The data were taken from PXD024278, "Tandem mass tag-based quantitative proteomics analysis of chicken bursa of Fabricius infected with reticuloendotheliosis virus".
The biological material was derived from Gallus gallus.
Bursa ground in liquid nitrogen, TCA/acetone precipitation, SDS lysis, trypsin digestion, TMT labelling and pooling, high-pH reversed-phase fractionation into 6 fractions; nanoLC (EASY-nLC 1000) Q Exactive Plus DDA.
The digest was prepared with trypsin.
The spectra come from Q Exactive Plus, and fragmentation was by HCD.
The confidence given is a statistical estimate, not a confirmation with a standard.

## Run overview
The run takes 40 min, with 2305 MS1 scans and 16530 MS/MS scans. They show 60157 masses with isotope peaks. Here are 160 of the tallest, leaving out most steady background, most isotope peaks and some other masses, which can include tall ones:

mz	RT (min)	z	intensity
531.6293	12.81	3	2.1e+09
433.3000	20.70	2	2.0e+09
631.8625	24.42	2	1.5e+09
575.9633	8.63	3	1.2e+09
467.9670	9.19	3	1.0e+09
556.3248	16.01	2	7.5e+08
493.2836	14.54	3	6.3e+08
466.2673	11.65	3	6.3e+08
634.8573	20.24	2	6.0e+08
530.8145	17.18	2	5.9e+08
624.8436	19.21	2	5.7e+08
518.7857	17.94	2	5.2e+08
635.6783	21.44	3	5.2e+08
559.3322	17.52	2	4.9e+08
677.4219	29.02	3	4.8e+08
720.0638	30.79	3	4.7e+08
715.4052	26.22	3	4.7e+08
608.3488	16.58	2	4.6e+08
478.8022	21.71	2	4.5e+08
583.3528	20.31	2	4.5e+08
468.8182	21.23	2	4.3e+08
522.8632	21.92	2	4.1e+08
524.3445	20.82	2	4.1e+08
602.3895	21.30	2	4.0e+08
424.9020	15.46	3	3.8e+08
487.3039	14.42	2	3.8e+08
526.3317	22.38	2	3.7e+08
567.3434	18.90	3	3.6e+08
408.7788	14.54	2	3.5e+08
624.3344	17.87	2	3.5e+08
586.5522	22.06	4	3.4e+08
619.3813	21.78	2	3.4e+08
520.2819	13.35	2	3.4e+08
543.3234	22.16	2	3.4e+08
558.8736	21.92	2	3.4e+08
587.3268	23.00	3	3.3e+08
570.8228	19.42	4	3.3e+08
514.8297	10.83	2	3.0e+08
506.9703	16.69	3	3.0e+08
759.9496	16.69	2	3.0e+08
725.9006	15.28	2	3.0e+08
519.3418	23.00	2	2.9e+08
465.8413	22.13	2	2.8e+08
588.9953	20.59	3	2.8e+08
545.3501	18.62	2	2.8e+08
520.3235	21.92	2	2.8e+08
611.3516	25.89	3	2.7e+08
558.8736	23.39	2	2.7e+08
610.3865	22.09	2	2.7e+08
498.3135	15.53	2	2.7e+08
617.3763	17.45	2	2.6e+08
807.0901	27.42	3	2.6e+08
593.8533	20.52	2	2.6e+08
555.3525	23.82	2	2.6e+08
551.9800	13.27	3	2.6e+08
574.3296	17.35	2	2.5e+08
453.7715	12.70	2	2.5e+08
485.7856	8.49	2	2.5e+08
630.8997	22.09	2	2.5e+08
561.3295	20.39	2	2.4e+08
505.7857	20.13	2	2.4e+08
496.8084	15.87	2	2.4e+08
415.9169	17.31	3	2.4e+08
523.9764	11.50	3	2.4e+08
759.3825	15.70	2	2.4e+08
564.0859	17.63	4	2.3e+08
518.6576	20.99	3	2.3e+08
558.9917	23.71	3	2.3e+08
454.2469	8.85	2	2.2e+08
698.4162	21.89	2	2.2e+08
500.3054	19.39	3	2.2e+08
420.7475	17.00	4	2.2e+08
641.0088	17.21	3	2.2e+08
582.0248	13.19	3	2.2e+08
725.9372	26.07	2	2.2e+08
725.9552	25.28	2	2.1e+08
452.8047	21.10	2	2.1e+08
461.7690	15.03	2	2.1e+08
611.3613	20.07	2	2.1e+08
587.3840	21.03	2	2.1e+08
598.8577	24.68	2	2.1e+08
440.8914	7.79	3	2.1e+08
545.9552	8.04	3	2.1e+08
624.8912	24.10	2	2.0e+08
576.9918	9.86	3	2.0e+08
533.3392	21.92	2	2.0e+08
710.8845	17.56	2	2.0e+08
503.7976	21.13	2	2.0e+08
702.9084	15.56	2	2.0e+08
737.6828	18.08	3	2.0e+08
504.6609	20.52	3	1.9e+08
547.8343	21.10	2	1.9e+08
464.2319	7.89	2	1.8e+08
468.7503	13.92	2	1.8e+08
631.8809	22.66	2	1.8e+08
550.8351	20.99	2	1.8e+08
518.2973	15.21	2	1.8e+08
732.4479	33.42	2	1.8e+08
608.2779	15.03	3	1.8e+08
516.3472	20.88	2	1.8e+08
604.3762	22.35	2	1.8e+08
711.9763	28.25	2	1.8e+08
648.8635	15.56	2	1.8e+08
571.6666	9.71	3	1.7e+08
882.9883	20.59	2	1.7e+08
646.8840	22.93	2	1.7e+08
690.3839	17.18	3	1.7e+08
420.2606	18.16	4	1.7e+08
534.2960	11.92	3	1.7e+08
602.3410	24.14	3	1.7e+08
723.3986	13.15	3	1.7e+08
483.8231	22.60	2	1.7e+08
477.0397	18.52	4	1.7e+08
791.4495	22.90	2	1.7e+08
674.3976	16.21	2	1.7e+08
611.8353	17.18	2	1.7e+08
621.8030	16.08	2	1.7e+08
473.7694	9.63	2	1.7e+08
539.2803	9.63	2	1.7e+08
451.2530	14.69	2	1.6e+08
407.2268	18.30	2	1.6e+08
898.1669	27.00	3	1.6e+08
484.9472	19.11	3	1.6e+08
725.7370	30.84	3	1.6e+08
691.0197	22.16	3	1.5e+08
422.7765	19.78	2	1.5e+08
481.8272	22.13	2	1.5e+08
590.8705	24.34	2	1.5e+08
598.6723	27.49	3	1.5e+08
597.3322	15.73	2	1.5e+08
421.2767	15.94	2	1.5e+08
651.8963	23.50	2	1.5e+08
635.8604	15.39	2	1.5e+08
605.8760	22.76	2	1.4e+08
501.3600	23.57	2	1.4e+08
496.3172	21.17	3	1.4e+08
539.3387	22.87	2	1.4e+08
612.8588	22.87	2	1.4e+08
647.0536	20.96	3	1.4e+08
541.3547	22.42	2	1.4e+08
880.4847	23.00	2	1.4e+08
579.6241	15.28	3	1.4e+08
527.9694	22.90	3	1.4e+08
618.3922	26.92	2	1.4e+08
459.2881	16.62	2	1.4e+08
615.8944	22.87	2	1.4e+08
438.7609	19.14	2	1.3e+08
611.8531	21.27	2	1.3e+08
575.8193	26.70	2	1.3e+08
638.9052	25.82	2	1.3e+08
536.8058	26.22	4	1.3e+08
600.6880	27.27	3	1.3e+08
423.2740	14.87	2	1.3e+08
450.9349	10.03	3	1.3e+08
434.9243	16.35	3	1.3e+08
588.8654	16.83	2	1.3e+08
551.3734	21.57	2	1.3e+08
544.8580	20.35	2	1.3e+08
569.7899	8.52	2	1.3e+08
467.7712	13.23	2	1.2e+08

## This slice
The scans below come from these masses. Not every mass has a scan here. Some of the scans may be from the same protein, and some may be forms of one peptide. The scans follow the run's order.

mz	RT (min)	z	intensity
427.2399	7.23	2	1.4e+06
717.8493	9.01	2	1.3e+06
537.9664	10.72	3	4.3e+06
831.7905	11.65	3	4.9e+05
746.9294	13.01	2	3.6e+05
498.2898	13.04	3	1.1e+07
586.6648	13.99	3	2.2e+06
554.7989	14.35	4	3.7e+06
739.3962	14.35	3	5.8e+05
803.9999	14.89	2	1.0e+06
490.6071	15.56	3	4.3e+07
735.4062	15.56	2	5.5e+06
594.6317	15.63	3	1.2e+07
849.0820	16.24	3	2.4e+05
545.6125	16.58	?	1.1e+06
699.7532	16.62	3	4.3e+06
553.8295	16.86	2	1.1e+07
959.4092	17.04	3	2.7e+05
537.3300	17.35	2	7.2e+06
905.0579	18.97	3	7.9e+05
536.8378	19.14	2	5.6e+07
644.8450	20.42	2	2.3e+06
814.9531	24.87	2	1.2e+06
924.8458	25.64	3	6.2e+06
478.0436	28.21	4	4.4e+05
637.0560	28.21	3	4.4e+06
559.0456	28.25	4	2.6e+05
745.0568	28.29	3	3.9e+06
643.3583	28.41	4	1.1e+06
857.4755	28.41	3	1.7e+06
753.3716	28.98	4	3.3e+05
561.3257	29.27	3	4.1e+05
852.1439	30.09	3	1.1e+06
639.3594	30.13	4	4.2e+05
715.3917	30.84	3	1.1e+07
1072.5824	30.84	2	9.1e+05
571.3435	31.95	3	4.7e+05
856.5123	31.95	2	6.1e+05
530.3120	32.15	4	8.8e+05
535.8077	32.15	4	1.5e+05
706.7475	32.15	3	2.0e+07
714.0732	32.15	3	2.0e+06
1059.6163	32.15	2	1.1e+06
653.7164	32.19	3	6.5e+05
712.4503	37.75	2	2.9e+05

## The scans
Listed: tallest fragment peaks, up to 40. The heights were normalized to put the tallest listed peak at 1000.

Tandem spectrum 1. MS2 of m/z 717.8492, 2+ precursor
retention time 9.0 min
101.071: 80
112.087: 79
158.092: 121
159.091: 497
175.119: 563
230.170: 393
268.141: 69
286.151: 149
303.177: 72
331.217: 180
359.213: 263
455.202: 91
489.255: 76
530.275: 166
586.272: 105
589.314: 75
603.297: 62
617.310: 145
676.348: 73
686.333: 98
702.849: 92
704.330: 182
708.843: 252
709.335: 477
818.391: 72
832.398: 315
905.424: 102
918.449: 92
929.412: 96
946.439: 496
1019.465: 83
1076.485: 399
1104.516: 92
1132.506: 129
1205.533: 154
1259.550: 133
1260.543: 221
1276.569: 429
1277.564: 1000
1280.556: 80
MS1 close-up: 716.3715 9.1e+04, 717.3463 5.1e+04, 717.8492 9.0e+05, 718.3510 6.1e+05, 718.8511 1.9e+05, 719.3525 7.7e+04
Candidates: {"(tmt)-EGNSSQNWQR": "99%"}
Ions assigned: imm Q 101.071, imm R-NH3 112.087, y1-NH3 158.092, imm W 159.091, y1 175.119, cleaved tag 230.170, y2-NH3 286.151, y2 303.177, a1 331.217, b1 359.213, y3 489.255, b3 530.275, y4-NH3 586.272, a4 589.314, y4 603.297, b4 617.310, b5-H2O 686.333, prec-H2O++ 708.843, prec-NH3++ 709.335, y6 818.391, b6 832.398, y7 905.424, a7 918.449, b7-NH3 929.412, b7 946.439, y8 1019.465, y9 1076.485, b8 1132.506

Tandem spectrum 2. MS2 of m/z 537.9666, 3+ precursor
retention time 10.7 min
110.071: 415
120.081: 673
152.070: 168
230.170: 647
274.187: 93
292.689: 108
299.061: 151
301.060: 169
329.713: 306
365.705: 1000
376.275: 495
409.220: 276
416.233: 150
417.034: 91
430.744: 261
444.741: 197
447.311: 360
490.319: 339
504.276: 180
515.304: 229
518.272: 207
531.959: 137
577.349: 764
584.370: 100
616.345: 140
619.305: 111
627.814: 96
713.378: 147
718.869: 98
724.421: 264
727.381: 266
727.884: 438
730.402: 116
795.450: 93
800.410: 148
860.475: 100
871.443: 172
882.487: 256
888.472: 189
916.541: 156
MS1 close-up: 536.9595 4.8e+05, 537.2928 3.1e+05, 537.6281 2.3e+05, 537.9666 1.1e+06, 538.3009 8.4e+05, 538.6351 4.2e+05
Candidates: {"(tmt)-RTQDSAFSNK(tmt)": "99%"}
Ions assigned: imm F 120.081, cleaved tag 230.170, b4++ 365.705, y1 376.275, b5++ 409.220, b6++ 444.741, y2 490.319, b7++ 518.272, prec-H2O+++ 531.959, y3 577.349, b4-NH3 713.378, y4 724.421, b4 730.402, y5 795.450, b5-NH3 800.410, a6 860.475, b6-NH3 871.443, y6 882.487, b6 888.472

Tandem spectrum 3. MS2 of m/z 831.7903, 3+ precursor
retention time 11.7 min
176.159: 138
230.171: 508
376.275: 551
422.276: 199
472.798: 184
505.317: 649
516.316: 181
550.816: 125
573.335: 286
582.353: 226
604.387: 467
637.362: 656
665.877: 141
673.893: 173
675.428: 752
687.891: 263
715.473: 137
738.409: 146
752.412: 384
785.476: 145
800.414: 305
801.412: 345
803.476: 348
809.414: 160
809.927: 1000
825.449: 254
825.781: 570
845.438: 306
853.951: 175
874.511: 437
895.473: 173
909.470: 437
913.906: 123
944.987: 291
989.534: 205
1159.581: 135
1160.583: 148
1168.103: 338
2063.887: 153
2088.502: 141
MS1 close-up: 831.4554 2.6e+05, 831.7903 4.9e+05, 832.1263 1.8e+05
Candidates: {"(tmt)-K(tmt)QQTSNQTEN(deam)AQAVEK(tmt) as its M+1 isotope": "90%"}
Ions assigned: cleaved tag 230.171, y1 376.275, b3++ 422.276, b4++ 472.798, y2 505.317, b5++ 516.316, b6++ 573.335, y3 604.387, b7++ 637.362, y4 675.428, b8++ 687.891, b2 715.473, b9++ 752.412, y5-H2O 785.476, b10-NH3++ 801.412, y5 803.476, b10++ 809.927, prec-H2O+++ 825.449, prec-NH3+++ 825.781, b11++ 845.438, y6 874.511, b12++ 909.470, b13++ 944.987, y7 989.534

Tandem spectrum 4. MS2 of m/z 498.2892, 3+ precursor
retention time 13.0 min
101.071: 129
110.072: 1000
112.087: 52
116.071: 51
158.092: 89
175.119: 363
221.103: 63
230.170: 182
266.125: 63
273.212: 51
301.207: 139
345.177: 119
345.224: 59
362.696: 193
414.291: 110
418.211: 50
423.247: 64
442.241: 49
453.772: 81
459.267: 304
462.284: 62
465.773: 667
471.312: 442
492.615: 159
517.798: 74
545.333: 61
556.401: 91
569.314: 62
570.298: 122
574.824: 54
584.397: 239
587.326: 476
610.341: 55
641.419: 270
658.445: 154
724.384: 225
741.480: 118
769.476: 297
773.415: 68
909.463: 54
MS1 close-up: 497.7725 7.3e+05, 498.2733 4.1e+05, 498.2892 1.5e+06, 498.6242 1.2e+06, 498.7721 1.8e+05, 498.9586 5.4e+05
Candidates: {"(tmt)-ALGLGQHQNAVR": "99%"}
Ions assigned: imm Q 101.071, imm H 110.072, imm R-NH3 112.087, y1-NH3 158.092, y1 175.119, cleaved tag 230.170, internal QH 266.125, a1 273.212, b1 301.207, y3 345.224, y6++ 362.696, b2 414.291, y7-NH3++ 418.211, y4-NH3 442.241, b7++ 453.772, y4 459.267, b3 471.312, prec-NH3+++ 492.615, b8++ 517.798, a4 556.401, y5-NH3 570.298, b9++ 574.824, b4 584.397, y5 587.326, b10++ 610.341, b5 641.419, y6 724.384, a6 741.480, b6 769.476, y8 909.463

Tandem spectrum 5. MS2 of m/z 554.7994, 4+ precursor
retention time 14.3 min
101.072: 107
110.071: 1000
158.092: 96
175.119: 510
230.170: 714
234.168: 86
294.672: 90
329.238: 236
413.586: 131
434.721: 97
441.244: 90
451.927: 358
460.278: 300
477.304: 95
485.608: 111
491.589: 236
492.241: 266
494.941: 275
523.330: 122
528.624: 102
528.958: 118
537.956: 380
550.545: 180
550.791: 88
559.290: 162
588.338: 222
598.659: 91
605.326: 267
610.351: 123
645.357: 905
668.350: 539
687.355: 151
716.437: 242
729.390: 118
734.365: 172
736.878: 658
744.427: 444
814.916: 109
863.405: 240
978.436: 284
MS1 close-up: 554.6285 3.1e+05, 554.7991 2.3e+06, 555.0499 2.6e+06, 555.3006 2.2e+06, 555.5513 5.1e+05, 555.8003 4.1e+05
Candidates: {"(tmt)-VMQGVHK(tmt)DEEISTER": "99%"}
Ions assigned: imm Q 101.072, imm H 110.071, y1-NH3 158.092, y1 175.119, cleaved tag 230.170, b1 329.238, b7+++ 413.586, b6++ 441.244, b8+++ 451.927, b2 460.278, y10+++ 491.589, y4 492.241, b9+++ 494.941, b10+++ 537.956, prec-NH3++++ 550.545, prec-NH3++++ 13C 550.791, b3 588.338, y5 605.326, internal HK(tmt)D 610.351, b4 645.357, y9++ 668.350, y6 734.365, y10++ 736.878, b5 744.427, y12++ 814.916, y7 863.405, y8 978.436

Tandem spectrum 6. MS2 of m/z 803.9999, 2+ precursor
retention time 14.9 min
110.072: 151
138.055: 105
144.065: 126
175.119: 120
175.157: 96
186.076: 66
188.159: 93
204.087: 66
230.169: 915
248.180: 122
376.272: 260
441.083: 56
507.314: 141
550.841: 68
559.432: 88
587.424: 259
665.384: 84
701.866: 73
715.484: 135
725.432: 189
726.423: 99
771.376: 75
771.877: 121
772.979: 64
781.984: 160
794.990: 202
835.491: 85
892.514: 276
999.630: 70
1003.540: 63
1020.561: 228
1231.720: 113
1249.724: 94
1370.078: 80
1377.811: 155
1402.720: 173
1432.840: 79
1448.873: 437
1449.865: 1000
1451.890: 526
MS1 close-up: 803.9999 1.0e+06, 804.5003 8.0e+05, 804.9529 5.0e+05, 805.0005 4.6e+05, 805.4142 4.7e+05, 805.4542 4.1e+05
Candidates: {"(tmt)-K(tmt)QGGLGTMK(tmt)": "99%"}
Ions assigned: cleaved tag 230.169, y1 376.272, y2 507.314, b7++ 550.841, a1 559.432, b1 587.424, y4 665.384, b2 715.484, prec-H2O++ 794.990, y6 835.491, y7 892.514, b6 999.630, y8-NH3 1003.540, y8 1020.561, b8 1231.720

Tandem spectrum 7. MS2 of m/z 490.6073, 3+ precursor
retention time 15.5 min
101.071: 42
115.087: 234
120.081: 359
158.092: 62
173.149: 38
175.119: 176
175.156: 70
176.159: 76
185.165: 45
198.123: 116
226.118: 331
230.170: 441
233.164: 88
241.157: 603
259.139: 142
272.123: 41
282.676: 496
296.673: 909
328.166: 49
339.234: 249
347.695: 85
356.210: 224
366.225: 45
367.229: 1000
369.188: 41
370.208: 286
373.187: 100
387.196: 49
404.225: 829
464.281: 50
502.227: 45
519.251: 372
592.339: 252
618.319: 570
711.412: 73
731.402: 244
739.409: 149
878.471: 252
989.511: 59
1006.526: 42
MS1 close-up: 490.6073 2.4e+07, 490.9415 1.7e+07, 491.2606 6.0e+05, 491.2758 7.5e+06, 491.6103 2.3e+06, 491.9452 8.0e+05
Candidates: {"(tmt)-HPQFIVDGATR": "99%"}
Ions assigned: imm Q 101.071, imm F 120.081, y1-NH3 158.092, y1 175.119, internal PQ-CO 198.123, internal PQ 226.118, cleaved tag 230.170, y2-NH3 259.139, internal VDG 272.123, b3++ 296.673, a1 339.234, b1 367.229, b4++ 370.208, internal PQF 373.187, y4-NH3 387.196, y4 404.225, b2 464.281, y5-NH3 502.227, y5 519.251, b3 592.339, y6 618.319, a4 711.412, y7 731.402, b4 739.409, y8 878.471, y9-NH3 989.511, y9 1006.526

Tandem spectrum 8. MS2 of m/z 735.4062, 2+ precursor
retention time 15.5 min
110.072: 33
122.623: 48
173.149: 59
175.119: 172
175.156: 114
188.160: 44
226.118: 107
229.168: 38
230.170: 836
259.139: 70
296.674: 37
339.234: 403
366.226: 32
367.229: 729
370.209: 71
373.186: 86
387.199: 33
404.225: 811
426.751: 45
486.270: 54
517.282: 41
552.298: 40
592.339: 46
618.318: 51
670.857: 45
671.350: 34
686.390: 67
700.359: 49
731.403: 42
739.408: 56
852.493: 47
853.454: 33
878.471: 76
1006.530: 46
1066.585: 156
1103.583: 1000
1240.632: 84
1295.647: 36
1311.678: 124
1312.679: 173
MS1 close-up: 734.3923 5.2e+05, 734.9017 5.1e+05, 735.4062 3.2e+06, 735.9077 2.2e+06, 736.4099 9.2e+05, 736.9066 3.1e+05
The same neutral mass as scan 7, at another charge and at about the same time. Shared peaks include scan 7's b3, b4, y1, y4, y6, y7, y8 and y9.
Candidates: {"(tmt)-HPQFIVDGATR": "99%"}
Ions assigned: imm H 110.072, y1 175.119, internal PQ 226.118, cleaved tag 230.170, y2-NH3 259.139, a1 339.234, b1 367.229, internal PQF 373.186, y4-NH3 387.199, y4 404.225, b5++ 426.751, internal PQFI 486.270, y10++ 552.298, b3 592.339, y6 618.318, y7 731.403, b4 739.408, b5 852.493, y8 878.471, y9 1006.530, b7 1066.585, y10 1103.583

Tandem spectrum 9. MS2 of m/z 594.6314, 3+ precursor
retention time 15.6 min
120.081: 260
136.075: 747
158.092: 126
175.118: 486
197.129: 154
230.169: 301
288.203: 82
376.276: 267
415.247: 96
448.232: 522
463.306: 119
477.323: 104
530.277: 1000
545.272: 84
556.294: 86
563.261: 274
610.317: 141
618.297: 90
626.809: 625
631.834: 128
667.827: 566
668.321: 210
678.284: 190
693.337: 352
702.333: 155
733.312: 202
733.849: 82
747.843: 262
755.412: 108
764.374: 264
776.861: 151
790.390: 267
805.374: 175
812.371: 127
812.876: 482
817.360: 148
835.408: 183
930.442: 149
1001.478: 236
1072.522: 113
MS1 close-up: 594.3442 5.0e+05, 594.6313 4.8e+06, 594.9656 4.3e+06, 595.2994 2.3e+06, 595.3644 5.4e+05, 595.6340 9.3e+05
Candidates: {"(tmt)-GQDYAALRDDC(cam)LR": "99%"}
Ions assigned: imm Y 136.075, y1-NH3 158.092, y1 175.118, cleaved tag 230.169, y2 288.203, b2 415.247, y3 448.232, b3 530.277, y9++ 545.272, y4 563.261, b9++ 610.317, y10-NH3++ 618.297, y10++ 626.809, b10++ 667.827, y5 678.284, b4 693.337, b11++ 747.843, b5 764.374, y6-NH3 817.360, b6 835.408, y7-NH3 930.442, y8-NH3 1001.478, y9-NH3 1072.522

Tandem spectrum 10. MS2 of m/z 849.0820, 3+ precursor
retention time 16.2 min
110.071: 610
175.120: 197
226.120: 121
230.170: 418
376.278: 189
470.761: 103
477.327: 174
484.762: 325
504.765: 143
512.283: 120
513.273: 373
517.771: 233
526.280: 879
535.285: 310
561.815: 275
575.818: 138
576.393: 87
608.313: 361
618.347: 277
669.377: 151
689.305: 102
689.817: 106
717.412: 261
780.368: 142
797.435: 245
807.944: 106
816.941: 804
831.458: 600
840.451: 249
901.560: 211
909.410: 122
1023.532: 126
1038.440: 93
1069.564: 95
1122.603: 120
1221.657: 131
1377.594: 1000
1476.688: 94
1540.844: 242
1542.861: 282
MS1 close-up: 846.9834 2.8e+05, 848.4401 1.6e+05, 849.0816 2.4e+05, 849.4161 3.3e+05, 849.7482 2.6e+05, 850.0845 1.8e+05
Candidates: {"(tmt)-SMGLVNHTVPQNEEGDAAYQR": "99%"}
Ions assigned: imm H 110.071, y1 175.120, internal PQ 226.120, cleaved tag 230.170, b7++ 484.762, b8-H2O++ 526.280, b8++ 535.285, b9-H2O++ 575.818, y5 608.313, b4 618.347, y12++ 689.305, b5 717.412, y7 780.368, b6 831.458, y8 909.410, y9 1038.440, b8 1069.564, y12 1377.594, y13 1476.688

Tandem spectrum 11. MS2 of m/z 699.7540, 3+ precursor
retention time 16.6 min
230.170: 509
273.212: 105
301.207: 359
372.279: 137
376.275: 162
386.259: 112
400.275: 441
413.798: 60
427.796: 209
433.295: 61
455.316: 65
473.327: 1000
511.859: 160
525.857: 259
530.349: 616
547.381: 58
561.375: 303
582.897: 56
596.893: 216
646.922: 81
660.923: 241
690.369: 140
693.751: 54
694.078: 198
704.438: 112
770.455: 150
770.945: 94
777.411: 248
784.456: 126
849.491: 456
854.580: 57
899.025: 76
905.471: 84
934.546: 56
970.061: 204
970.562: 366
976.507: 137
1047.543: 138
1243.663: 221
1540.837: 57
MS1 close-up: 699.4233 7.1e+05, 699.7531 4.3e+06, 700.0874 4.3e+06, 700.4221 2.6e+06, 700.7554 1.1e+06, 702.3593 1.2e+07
Candidates: {"(tmt)-AVPK(tmt)PVAAQSC(cam)PGK(tmt)": "99%"}
Ions assigned: cleaved tag 230.170, a1 273.212, b1 301.207, a2 372.279, y1 376.275, b2 400.275, b4++ 427.796, y2 433.295, internal PK(tmt) 455.316, b6++ 525.857, y3 530.349, b7++ 561.375, b8++ 596.893, b9++ 660.923, prec-H2O+++ 693.751, prec-NH3+++ 694.078, b10++ 704.438, y5 777.411, b11++ 784.456, y12++ 849.491, b4 854.580, y13++ 899.025, y6 905.471, y7 976.507, y8 1047.543, y10 1243.663

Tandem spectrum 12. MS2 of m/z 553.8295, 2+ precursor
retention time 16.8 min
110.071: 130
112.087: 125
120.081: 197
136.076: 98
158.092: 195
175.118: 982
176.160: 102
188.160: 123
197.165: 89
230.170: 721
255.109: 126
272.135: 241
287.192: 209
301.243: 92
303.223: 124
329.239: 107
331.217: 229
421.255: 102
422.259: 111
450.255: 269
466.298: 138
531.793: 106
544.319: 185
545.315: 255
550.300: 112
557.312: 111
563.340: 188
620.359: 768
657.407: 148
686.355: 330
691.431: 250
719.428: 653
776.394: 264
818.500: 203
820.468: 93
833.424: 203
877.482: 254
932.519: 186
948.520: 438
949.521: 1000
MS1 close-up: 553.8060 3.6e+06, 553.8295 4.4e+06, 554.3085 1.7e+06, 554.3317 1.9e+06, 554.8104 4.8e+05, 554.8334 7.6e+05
Candidates: {"(tmt)-GYIGVVNR": "99%"}
Ions assigned: imm R-NH3 112.087, imm Y 136.076, y1-NH3 158.092, y1 175.118, cleaved tag 230.170, y2-NH3 272.135, b1 287.192, a2 422.259, b2 450.255, y5 544.319, prec-NH3++ 545.315, b3 563.340, b4 620.359, y6 657.407, a5 691.431, b5 719.428, b6 818.500, y7 820.468

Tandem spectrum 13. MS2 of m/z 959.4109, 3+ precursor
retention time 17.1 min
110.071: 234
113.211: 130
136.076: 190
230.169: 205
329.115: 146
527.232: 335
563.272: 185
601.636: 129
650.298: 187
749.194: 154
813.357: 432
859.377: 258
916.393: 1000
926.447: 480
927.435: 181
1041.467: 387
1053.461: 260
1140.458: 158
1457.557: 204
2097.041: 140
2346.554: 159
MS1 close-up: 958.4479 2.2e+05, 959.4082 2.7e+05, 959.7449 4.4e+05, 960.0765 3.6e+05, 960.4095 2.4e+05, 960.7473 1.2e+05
Candidates: {"(tmt)-SMDSYLN(deam)QSYGMESHGGGGGGGGGGGNR": "90%"}
Ions assigned: imm H 110.071, imm Y 136.076, cleaved tag 230.169, y14++ 527.232, b3 563.272, b4 650.298, b5 813.357, y12 859.377, y13 916.393, b6 926.447, b7 1041.467, y14 1053.461

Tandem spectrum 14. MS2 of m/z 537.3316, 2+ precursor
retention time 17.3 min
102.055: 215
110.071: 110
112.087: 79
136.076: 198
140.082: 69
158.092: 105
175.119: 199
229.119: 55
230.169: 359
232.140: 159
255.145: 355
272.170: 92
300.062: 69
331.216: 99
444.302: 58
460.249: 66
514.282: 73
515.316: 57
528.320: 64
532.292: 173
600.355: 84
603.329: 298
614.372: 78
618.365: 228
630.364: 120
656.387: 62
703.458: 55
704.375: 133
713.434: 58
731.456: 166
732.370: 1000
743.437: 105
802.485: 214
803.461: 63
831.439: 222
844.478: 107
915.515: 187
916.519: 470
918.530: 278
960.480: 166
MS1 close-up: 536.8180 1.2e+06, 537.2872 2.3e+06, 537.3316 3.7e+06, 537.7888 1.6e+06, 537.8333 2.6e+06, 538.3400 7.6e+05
Candidates: {"(tmt)-TISSLAPR": "99%"}
Ions assigned: imm R-NH3 112.087, y1-NH3 158.092, y1 175.119, cleaved tag 230.169, y2-NH3 255.145, y2 272.170, b1 331.216, b2 444.302, prec-H2O++ 528.320, b4-H2O 600.355, b4 618.365, y6 630.364, a5 703.458, b5-H2O 713.434, b5 731.456, y7 743.437, b6 802.485

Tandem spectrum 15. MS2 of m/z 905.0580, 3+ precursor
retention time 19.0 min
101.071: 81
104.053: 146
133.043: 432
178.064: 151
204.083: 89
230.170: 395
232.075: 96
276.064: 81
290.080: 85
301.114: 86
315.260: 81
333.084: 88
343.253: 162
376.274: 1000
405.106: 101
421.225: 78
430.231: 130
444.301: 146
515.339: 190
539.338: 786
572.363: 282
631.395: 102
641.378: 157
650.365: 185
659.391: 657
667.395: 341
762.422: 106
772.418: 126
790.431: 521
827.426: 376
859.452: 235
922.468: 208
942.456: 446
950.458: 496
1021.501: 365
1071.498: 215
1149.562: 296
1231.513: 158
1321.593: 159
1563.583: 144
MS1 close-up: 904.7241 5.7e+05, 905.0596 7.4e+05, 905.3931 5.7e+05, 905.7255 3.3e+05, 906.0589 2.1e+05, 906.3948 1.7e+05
Candidates: {"(tmt)-LTAGSMC(cam)AQGDC(cam)C(cam)EDC(cam)QYK(tmt) as its M+1 isotope": "99%"}
Ions assigned: imm Q 101.071, imm M 104.053, imm C(cam) 133.043, cleaved tag 230.170, internal C(cam)A 232.075, internal DC(cam) 276.064, internal C(cam)E 290.080, internal QGD 301.114, a1 315.260, internal GDC(cam) 333.084, b1 343.253, y1 376.274, internal C(cam)ED 405.106, b2 444.301, b3 515.339, y2 539.338, b4 572.363, a5 631.395, b5-H2O 641.378, y3-NH3 650.365, b5 659.391, y3 667.395, b6-H2O 772.418, b6 790.431, y4 827.426, a7 922.468, y5 942.456, b7 950.458, b8 1021.501, y6 1071.498, b9 1149.562, y7 1231.513, b11 1321.593, y10 1563.583

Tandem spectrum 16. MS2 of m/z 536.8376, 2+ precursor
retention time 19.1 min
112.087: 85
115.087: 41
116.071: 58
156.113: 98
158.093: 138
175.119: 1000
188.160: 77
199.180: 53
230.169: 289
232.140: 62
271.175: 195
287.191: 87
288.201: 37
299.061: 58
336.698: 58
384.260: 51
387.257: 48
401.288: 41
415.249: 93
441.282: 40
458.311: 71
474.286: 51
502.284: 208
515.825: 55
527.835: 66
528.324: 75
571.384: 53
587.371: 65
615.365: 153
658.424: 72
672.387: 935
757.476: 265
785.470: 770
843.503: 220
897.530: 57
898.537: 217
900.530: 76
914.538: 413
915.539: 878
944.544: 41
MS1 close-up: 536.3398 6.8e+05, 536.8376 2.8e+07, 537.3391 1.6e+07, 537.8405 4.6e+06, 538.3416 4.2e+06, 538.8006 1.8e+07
Candidates: {"(tmt)-GQSLGLIR": "99%"}
Ions assigned: imm R-NH3 112.087, y1-NH3 158.093, y1 175.119, cleaved tag 230.169, y2-NH3 271.175, b1 287.191, y2 288.201, y3-NH3 384.260, a2 387.257, y3 401.288, b2 415.249, y4-NH3 441.282, y4 458.311, a3 474.286, b3 502.284, prec-H2O++ 527.835, prec-NH3++ 528.324, a4 587.371, b4 615.365, y6 658.424, b5 672.387, a6 757.476, b6 785.470

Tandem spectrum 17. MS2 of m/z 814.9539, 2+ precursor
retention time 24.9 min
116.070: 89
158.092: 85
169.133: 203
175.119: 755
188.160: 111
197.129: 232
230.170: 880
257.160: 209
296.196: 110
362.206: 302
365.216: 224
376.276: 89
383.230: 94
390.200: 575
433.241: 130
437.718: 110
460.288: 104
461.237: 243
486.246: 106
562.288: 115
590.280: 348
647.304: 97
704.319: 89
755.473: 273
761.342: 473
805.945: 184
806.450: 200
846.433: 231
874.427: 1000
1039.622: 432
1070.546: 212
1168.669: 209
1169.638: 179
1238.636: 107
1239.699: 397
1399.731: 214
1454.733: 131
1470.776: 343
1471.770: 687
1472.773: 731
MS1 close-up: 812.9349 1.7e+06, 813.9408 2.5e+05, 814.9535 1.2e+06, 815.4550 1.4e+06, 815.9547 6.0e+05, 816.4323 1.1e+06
Candidates: {"(tmt)-C(cam)AEGGGLPVVSVVR": "99%"}
Ions assigned: y1-NH3 158.092, internal PV-CO 169.133, y1 175.119, internal PV 197.129, cleaved tag 230.170, y2-NH3 257.160, internal PVV 296.196, a1 362.206, internal PVVS 383.230, b1 390.200, a2 433.241, y4 460.288, b2 461.237, a3 562.288, b3 590.280, b4 647.304, b5 704.319, y7 755.473, b6 761.342, prec-H2O++ 805.945, prec-H2O++ 13C 806.450, a7 846.433, b7 874.427, y11 1039.622, b9 1070.546, y12 1168.669, b11-H2O 1238.636, y13 1239.699

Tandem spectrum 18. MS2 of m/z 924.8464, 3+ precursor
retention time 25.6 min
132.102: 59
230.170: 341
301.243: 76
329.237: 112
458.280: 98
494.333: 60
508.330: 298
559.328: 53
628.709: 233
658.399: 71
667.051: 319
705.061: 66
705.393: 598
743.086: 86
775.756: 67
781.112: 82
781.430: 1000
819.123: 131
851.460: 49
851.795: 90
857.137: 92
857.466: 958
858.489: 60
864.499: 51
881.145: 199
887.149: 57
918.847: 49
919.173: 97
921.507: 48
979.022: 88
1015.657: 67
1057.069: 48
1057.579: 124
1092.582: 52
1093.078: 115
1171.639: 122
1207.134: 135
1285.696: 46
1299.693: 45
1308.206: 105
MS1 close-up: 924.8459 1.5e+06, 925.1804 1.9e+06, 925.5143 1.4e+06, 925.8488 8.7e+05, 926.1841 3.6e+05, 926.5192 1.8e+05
Candidates: {"(tmt)-VETVK(tmt)PANNK(tmt)DDDIDIDAI": "99%"}
Ions assigned: y1 132.102, cleaved tag 230.170, a1 301.243, b1 329.237, b2 458.280, b5++ 508.330, b3 559.328, b4 658.399, prec-H2O+++ 918.847, prec-NH3+++ 919.173, b5 1015.657, b13++ 1057.579, b15++ 1171.639, b17++ 1285.696

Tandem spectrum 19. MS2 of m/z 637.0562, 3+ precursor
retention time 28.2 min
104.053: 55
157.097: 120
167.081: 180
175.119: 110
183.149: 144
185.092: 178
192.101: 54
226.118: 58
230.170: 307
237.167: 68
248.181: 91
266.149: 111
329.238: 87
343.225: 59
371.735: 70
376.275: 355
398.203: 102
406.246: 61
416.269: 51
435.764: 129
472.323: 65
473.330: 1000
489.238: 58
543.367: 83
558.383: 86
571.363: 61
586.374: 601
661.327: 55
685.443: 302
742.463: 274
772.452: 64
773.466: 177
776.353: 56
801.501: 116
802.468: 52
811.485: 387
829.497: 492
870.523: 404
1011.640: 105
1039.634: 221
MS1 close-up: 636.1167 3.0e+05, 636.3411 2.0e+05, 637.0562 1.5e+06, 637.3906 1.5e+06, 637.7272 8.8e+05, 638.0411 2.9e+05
Candidates: {"(tmt)-VSGLVGSPLPSVNPK(tmt)": "99%"}
Ions assigned: internal VG 157.097, internal SP-H2O 167.081, internal SP 185.092, cleaved tag 230.170, y2++ 237.167, b1 329.238, y1 376.275, internal PSVN 398.203, b2 416.269, y6++ 435.764, y2 473.330, a4 558.383, b4 586.374, b5 685.443, b6 742.463, y5 773.466, a7 801.501, b7-H2O 811.485, b7 829.497, y6 870.523, a9 1011.640, b9 1039.634

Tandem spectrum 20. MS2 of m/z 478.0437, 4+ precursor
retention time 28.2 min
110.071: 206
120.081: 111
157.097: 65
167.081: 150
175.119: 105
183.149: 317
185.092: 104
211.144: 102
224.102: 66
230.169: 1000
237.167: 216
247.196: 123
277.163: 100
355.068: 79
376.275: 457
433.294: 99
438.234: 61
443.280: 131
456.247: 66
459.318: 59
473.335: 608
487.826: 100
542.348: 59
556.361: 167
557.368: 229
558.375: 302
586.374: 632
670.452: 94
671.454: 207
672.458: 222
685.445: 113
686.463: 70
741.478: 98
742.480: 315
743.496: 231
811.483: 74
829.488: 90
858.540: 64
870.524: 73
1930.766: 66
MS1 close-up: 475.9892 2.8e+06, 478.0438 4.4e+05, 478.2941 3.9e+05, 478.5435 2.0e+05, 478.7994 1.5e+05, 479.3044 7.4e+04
The same neutral mass as scan 19, in a different charge state and at about the same time. Shared peaks include scan 19's b4, b5, b7, y1, y2++ and y6.
Candidates: {"(tmt)-VSGLVGSPLPSVNPK(tmt)": "99%"}
Ions assigned: cleaved tag 230.169, y2++ 237.167, y1 376.275, b4 586.374, b5 685.445, b7-H2O 811.483, b7 829.488, y6 870.524

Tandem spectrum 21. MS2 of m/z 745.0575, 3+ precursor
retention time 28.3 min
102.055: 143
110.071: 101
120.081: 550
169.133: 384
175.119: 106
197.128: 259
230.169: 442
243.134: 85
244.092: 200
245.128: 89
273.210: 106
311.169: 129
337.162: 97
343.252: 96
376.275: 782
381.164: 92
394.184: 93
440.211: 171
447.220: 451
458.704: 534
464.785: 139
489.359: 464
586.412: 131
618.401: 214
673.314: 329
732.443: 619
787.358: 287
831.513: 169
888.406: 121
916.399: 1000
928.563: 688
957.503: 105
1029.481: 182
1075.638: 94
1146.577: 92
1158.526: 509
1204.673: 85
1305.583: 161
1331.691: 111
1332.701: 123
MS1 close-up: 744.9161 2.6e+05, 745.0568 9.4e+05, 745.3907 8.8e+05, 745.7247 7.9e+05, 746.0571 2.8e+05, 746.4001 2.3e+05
Candidates: {"(tmt)-GC(cam)PENEIEFPVNEIK(tmt)": "99%"}
Ions assigned: imm E 102.055, imm F 120.081, internal PV-CO 169.133, internal PV 197.128, cleaved tag 230.169, internal EI 243.134, internal EN 244.092, internal FP 245.128, internal PVN 311.169, y1 376.275, internal PVNE 440.211, b2 447.220, y6++ 464.785, y2 489.359, y3 618.401, b4 673.314, y4 732.443, b5 787.358, y5 831.513, a6 888.406, b6 916.399, y6 928.563, b7 1029.481, y7 1075.638, b8 1158.526, y8 1204.673, b9 1305.583

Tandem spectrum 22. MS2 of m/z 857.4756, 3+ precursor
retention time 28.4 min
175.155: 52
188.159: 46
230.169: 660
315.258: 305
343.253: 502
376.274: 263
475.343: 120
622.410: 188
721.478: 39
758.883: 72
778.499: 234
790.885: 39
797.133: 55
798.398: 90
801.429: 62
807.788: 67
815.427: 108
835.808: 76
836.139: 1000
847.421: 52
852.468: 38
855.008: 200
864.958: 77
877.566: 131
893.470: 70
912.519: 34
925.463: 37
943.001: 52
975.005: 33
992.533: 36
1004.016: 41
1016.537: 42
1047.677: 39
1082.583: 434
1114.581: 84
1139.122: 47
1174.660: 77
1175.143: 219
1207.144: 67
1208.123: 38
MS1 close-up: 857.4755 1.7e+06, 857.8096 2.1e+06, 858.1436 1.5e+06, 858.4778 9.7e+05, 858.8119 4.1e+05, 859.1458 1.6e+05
Candidates: {"(tmt)-LPM(ox)C(cam)DK(tmt)C(cam)GSGIVGVFVK(tmt)": "99%"}
Ions assigned: cleaved tag 230.169, a1 315.258, b1 343.253, y1 376.274, y2 475.343, y3 622.410, y4 721.478, y5 778.499, b10++ 790.885, b5-CH4SO 798.398, prec-CH4SO+++ 836.139, b11++ 847.421, y12++ 855.008, y6 877.566, y13++ 912.519, b13++ 925.463, b14++ 975.005, y14++ 992.533, y8 1047.677, y16-CH4SO++ 1082.583, y16++ 1114.581

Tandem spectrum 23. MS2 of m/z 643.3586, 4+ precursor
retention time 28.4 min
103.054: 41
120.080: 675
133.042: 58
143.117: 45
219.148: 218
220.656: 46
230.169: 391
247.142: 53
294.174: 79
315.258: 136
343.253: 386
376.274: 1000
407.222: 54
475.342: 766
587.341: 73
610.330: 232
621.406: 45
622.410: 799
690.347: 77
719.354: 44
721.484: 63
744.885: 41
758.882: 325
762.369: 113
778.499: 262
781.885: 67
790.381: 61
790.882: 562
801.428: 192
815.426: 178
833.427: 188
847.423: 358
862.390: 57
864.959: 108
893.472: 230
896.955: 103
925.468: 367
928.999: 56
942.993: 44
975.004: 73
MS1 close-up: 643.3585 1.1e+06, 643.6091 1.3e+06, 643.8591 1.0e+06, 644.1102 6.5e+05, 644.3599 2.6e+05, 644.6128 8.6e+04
Same neutral mass as scan 22, in a different charge state and at about the same time. The peaks in common include scan 22's b11++, b13++, b14++, y1, y2, y3, y4 and y5.
Candidates: {"(tmt)-LPM(ox)C(cam)DK(tmt)C(cam)GSGIVGVFVK(tmt)": "99%"}
Ions assigned: imm F 120.080, imm C(cam) 133.042, internal VF-CO 219.148, cleaved tag 230.169, internal VF 247.142, a1 315.258, b1 343.253, y1 376.274, y2 475.342, b3 587.341, b6++ 610.330, y3 622.410, b7++ 690.347, y4 721.484, b9++ 762.369, y5 778.499, b10++ 790.882, b11++ 847.423, b5 862.390, b12++ 896.955, b13++ 925.468, b14++ 975.004

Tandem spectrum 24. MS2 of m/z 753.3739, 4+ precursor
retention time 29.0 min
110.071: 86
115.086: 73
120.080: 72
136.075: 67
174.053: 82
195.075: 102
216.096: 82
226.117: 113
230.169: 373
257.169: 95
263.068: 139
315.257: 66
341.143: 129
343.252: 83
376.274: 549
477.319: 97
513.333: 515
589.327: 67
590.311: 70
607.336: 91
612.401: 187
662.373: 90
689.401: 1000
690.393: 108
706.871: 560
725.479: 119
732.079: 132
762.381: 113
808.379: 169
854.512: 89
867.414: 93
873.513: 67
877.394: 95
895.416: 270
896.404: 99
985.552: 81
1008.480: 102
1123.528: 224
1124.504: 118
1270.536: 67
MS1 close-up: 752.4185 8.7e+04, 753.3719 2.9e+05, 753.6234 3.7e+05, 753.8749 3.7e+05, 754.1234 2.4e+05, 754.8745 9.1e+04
Candidates: {"(tmt)-IC(cam)SW(diox)SLDM(ox)LSQPQDSMELVHK(tmt)": "90%"}
Ions assigned: imm H 110.071, internal SQ 216.096, internal QP 226.117, cleaved tag 230.169, y2++ 257.169, internal DM(ox) 263.068, a1 315.257, internal PQD 341.143, b1 343.252, y1 376.274, y2 513.333, b3 590.311, y3 612.401, y10++ 706.871, y4 725.479, y11-NH3++ 762.381, b4 808.379, y5 854.512, a5 867.414, b5-H2O 877.394, b5 895.416, y6 985.552, b6 1008.480, b7 1123.528, b8 1270.536

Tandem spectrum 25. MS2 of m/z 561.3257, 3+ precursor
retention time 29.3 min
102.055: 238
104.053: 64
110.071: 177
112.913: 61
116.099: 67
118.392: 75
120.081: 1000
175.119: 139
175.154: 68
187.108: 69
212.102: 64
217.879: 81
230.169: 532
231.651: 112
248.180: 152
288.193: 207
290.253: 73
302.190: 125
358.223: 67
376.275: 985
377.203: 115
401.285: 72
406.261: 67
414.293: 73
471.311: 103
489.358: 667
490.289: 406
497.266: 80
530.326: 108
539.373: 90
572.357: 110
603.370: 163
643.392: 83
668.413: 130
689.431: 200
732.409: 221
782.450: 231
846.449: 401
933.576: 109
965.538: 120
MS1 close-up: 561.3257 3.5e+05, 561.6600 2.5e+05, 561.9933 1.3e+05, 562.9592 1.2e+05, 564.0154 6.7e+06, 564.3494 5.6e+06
Candidates: {"(tmt)-M(ox)IIENFEALK(tmt)": "99%"}
Ions assigned: imm E 102.055, imm M 104.053, imm F 120.081, cleaved tag 230.169, y1 376.275, b1 377.203, y2 489.358, b2 490.289, b3-CH4SO 539.373, b3 603.370, b4-CH4SO 668.413, y4 689.431, b4 732.409, b5 846.449

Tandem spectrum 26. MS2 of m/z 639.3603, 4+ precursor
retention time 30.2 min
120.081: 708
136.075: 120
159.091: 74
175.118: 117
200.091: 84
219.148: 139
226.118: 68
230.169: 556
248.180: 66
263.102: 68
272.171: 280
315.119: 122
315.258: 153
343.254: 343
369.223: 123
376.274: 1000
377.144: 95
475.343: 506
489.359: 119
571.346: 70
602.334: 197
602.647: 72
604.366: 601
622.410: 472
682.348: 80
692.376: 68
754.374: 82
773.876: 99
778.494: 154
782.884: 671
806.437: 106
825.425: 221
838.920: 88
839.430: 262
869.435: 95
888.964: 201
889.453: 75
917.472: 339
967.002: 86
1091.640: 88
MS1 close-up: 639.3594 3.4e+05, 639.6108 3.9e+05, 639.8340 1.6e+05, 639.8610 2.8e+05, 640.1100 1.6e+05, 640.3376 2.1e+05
Against scan 22, this peptide measures about 15.99 Da lighter. Shared peaks include scan 22's b1, y1, y2, y3 and y5. Moved by the same mass, divided by the ion's charge: that scan's b10++ to 782.884, b11++ to 839.430, b13++ to 917.472, b14++ to 967.002.
Candidates: {"(tmt)-LPMC(cam)DK(tmt)C(cam)GSGIVGVFVK(tmt)": "99%"}
Ions assigned: imm F 120.081, cleaved tag 230.169, a1 315.258, b1 343.254, y1 376.274, y2 475.343, b3 571.346, b6++ 602.334, y3 622.410, b7++ 682.348, b9++ 754.374, b10-H2O++ 773.876, y5 778.494, b10++ 782.884, b11++ 839.430, b12++ 888.964, b13++ 917.472, b14++ 967.002

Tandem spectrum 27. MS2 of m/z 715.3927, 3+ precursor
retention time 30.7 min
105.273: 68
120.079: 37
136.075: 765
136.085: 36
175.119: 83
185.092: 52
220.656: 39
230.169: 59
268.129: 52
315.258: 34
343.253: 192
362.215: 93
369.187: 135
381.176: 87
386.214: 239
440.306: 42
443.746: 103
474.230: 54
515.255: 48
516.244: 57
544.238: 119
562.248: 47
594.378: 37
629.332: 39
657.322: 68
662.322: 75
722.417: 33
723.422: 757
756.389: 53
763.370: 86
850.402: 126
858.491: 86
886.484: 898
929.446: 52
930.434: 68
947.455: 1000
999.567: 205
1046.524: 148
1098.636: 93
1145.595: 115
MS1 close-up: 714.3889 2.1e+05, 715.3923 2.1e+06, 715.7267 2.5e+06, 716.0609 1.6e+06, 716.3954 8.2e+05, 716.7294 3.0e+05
Candidates: {"(tmt)-LPPGEYIVVPSTFEPNR": "99%"}
Ions assigned: imm F 120.079, imm Y 136.075, y1 175.119, internal PS 185.092, cleaved tag 230.169, a1 315.258, b1 343.253, y3-NH3 369.187, internal PPGE 381.176, y3 386.214, b2 440.306, y8++ 474.230, y4 515.255, internal PPGEY 544.238, internal PSTFE 562.248, b4 594.378, internal PPGEYI 657.322, y5 662.322, b5 723.422, y6 763.370, y7 850.402, a6 858.491, b6 886.484, y8-H2O 929.446, y8-NH3 930.434, y8 947.455, b7 999.567, y9 1046.524, b8 1098.636, y10 1145.595

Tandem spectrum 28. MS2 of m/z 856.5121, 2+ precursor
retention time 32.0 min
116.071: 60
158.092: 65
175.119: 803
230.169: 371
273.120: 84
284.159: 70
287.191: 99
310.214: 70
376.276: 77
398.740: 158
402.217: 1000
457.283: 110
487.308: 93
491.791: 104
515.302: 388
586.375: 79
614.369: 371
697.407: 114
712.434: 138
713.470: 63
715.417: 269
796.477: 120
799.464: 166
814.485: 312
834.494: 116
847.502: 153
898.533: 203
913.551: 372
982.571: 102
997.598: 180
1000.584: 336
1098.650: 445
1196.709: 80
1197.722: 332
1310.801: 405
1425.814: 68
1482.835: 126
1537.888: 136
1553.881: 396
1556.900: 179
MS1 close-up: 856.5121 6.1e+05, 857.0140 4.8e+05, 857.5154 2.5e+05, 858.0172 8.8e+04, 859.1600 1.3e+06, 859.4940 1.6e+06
Candidates: {"(tmt)-GDIVTVVSPVLLDR": "99%"}
Ions assigned: y1-NH3 158.092, y1 175.119, cleaved tag 230.169, y2-NH3 273.120, internal VSP 284.159, b1 287.191, internal PVL 310.214, b2 402.217, a3 487.308, b3 515.302, a4 586.375, b4 614.369, b5-H2O 697.407, y6 712.434, b5 715.417, b6-H2O 796.477, y7 799.464, b6 814.485, prec-H2O++ 847.502, y8 898.533, b7 913.551, b8-H2O 982.571, y9 997.598, b8 1000.584, y10 1098.650, b10 1196.709, y11 1197.722, y12 1310.801, y13 1425.814, b13 1537.888

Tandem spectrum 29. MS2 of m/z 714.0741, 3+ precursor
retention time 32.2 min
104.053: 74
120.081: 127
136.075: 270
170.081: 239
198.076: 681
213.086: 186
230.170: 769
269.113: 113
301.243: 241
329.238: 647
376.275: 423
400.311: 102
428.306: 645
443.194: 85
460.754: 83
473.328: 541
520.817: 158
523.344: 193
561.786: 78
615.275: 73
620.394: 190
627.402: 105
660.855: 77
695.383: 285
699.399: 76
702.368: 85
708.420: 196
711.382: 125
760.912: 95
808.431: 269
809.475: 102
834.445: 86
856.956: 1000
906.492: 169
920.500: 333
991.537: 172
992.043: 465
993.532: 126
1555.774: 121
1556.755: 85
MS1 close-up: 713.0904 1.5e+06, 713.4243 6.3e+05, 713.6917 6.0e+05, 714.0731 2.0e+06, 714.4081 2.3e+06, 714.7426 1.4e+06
Candidates: {"(tmt)-VVPPEGYEVVTVFPK(tmt) and a sodium ion in place of a proton (+21.982 Da), position not fixed by the fragments": "90%"}
Ions assigned: imm F 120.081, imm Y 136.075, cleaved tag 230.170, a1 301.243, b1 329.238, y1 376.275, a2 400.311, b2 428.306, y2 473.328, y3 620.394, y10++ 695.383, y12++ 808.431, y13++ 856.956, y14++ 906.492

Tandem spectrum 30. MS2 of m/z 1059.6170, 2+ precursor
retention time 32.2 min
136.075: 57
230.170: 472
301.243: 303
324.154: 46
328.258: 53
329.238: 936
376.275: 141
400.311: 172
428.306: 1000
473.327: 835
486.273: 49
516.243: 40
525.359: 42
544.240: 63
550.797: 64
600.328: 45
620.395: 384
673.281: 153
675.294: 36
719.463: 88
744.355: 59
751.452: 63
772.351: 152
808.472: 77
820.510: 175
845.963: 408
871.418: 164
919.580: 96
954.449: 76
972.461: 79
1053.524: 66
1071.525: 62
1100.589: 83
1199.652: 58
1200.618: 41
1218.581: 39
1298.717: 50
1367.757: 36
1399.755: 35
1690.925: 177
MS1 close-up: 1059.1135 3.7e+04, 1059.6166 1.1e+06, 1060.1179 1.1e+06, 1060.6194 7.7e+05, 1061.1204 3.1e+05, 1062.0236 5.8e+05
Relative to scan 29, this peptide measures about 21.98 Da lighter. Shared peaks include that scan's b1, b2, y1, y2 and y3. Moved by the same mass, divided by the ion's charge: scan 29's y13++ to 845.963.
Candidates: {"(tmt)-VVPPEGYEVVTVFPK(tmt)": "99%"}
Ions assigned: imm Y 136.075, cleaved tag 230.170, a1 301.243, internal PPE 324.154, b1 329.238, y1 376.275, a2 400.311, b2 428.306, y2 473.327, b3 525.359, internal PPEGY 544.240, y3 620.395, internal PPEGYE 673.281, internal PEGYEV 675.294, y4 719.463, b5 751.452, b6 808.472, y5 820.510, y13++ 845.963, y6 919.580, b8 1100.589, b9 1199.652, b10 1298.717, b11 1399.755, y13 1690.925

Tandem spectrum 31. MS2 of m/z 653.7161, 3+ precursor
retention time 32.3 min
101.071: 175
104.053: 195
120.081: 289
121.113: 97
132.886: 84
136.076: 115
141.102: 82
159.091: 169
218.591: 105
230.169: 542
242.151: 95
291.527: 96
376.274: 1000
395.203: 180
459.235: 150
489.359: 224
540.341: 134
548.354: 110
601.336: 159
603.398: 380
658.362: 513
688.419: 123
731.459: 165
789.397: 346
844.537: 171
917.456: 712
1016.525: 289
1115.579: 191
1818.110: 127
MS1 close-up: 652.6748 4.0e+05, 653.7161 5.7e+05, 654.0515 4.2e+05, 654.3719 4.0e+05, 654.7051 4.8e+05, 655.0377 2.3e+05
Candidates: {"(tmt)-ELEGMQVVLQNIK(tmt)": "99%"}
Ions assigned: imm Q 101.071, imm M 104.053, cleaved tag 230.169, internal LQ 242.151, y1 376.274, y2 489.359, b3 601.336, y3 603.398, b4 658.362, y4 731.459, b5 789.397, y5 844.537, b6 917.456, b7 1016.525, b8 1115.579

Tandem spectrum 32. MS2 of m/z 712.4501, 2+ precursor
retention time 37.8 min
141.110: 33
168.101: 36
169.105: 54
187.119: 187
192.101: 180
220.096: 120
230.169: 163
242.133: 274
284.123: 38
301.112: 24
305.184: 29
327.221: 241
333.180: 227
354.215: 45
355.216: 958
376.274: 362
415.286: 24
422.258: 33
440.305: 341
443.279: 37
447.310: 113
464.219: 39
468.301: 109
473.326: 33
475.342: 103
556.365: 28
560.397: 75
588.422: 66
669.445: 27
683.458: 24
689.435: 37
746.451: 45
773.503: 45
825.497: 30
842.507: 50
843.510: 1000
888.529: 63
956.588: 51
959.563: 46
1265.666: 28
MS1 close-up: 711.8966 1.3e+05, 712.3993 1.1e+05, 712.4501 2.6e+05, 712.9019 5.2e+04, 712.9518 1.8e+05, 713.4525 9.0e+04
Candidates: unidentified

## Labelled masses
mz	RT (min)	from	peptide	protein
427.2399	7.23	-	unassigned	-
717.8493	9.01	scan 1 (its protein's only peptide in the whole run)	(tmt)-EGNSSQNWQR	NR3C1 (rests on one peptide)
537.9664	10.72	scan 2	(tmt)-RTQDSAFSNK(tmt)	ITGB2
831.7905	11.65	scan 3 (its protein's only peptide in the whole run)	(tmt)-K(tmt)QQTSNQTEN(deam)AQAVEK(tmt) as its M+1 isotope	ZNF326 (rests on one peptide)
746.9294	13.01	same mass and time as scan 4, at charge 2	(tmt)-ALGLGQHQNAVR	Calpain-1 catalytic subunit (O42133)
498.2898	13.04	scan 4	(tmt)-ALGLGQHQNAVR	Calpain-1 catalytic subunit (O42133)
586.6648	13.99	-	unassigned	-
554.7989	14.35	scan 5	(tmt)-VMQGVHK(tmt)DEEISTER	COBLL1
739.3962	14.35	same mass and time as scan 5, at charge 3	(tmt)-VMQGVHK(tmt)DEEISTER	COBLL1
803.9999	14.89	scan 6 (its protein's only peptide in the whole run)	(tmt)-K(tmt)QGGLGTMK(tmt)	PRDX1 (rests on one peptide)
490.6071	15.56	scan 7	(tmt)-HPQFIVDGATR	Calpain-1 catalytic subunit (O42133)
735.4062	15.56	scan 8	(tmt)-HPQFIVDGATR	Calpain-1 catalytic subunit (O42133)
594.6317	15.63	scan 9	(tmt)-GQDYAALRDDC(cam)LR	Calpain-1 catalytic subunit (O42133)
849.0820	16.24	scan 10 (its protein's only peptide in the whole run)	(tmt)-SMGLVNHTVPQNEEGDAAYQR	ECHDC2 (rests on one peptide)
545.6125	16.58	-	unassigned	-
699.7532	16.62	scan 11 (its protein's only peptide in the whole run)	(tmt)-AVPK(tmt)PVAAQSC(cam)PGK(tmt)	NOLC1 (rests on one peptide)
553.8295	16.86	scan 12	(tmt)-GYIGVVNR	DNM1
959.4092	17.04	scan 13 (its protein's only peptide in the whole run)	(tmt)-SMDSYLN(deam)QSYGMESHGGGGGGGGGGGNR	ZNF326 (rests on one peptide)
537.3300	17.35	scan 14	(tmt)-TISSLAPR	COBLL1
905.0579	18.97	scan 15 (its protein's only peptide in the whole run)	(tmt)-LTAGSMC(cam)AQGDC(cam)C(cam)EDC(cam)QYK(tmt) as its M+1 isotope	ADAMDEC1 (rests on one peptide)
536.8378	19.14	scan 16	(tmt)-GQSLGLIR	Calpain-1 catalytic subunit (O42133)
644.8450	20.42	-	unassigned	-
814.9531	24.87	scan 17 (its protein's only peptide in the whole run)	(tmt)-C(cam)AEGGGLPVVSVVR	EXOSC1 (rests on one peptide)
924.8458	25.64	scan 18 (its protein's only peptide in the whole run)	(tmt)-VETVK(tmt)PANNK(tmt)DDDIDIDAI	EIF5 (rests on one peptide)
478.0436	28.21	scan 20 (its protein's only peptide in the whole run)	(tmt)-VSGLVGSPLPSVNPK(tmt)	PATL1 (rests on one peptide)
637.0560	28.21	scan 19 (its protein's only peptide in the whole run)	(tmt)-VSGLVGSPLPSVNPK(tmt)	PATL1 (rests on one peptide)
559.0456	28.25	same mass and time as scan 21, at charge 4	(tmt)-GC(cam)PENEIEFPVNEIK(tmt)	ITGB2
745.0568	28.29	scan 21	(tmt)-GC(cam)PENEIEFPVNEIK(tmt)	ITGB2
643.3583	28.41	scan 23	(tmt)-LPM(ox)C(cam)DK(tmt)C(cam)GSGIVGVFVK(tmt)	PDLIM1
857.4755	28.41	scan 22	(tmt)-LPM(ox)C(cam)DK(tmt)C(cam)GSGIVGVFVK(tmt)	PDLIM1
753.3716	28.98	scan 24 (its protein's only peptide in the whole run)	(tmt)-IC(cam)SW(diox)SLDM(ox)LSQPQDSMELVHK(tmt)	DYNC1I2 (rests on one peptide)
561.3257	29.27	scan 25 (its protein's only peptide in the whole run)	(tmt)-M(ox)IIENFEALK(tmt)	RBM26 (rests on one peptide)
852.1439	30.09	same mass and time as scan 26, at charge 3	(tmt)-LPMC(cam)DK(tmt)C(cam)GSGIVGVFVK(tmt)	PDLIM1
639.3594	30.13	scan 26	(tmt)-LPMC(cam)DK(tmt)C(cam)GSGIVGVFVK(tmt)	PDLIM1
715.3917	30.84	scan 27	(tmt)-LPPGEYIVVPSTFEPNR	Calpain-1 catalytic subunit (O42133)
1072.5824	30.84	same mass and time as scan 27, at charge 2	(tmt)-LPPGEYIVVPSTFEPNR	Calpain-1 catalytic subunit (O42133)
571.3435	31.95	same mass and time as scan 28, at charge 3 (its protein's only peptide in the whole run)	(tmt)-GDIVTVVSPVLLDR	CDH13 (rests on one peptide)
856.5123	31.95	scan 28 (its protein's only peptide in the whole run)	(tmt)-GDIVTVVSPVLLDR	CDH13 (rests on one peptide)
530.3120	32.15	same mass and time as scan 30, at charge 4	(tmt)-VVPPEGYEVVTVFPK(tmt)	PDLIM1
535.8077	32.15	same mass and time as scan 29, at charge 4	(tmt)-VVPPEGYEVVTVFPK(tmt) with a sodium ion in place of a proton (+21.982 Da); the site is not settled	PDLIM1
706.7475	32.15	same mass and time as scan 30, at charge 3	(tmt)-VVPPEGYEVVTVFPK(tmt)	PDLIM1
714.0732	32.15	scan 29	(tmt)-VVPPEGYEVVTVFPK(tmt) with a sodium ion in place of a proton (+21.982 Da); the site is not settled	PDLIM1
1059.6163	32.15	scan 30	(tmt)-VVPPEGYEVVTVFPK(tmt)	PDLIM1
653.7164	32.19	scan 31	(tmt)-ELEGMQVVLQNIK(tmt)	GOLGA3
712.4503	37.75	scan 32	unassigned	-

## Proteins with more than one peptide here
- Scans 2 and 21: 2 peptides of Integrin beta (ITGB2, A0A8V0YJ29). These scans cover residues 103-127 of its 802 residues.
- Scans 3 and 13: 2 peptides of DBIRD complex subunit ZNF326 (ZNF326, Q5ZJ02). These scans cover residues 46-73 and 417-432 of its 566 residues.
- Scans 4, 7, 8, 9, 16 and 27: 5 peptides of Calpain-1 catalytic subunit (O42133). These scans cover residues 25-36, 39-51, 94-104, 286-293 and 490-506 of its 715 residues.
- Scans 5 and 14: 2 peptides of Cordon-bleu WH2 repeat protein like 1 (COBLL1, A0A8V1A8V7). These scans cover residues 660-674 and 1021-1028 of its 1162 residues.
- Scans 22, 23, 26, 29 and 30: 2 peptides of PDZ and LIM domain 1 (PDLIM1, A0A8V0ZLR0). These scans cover residues 313-329 and 371-385 of its 385 residues.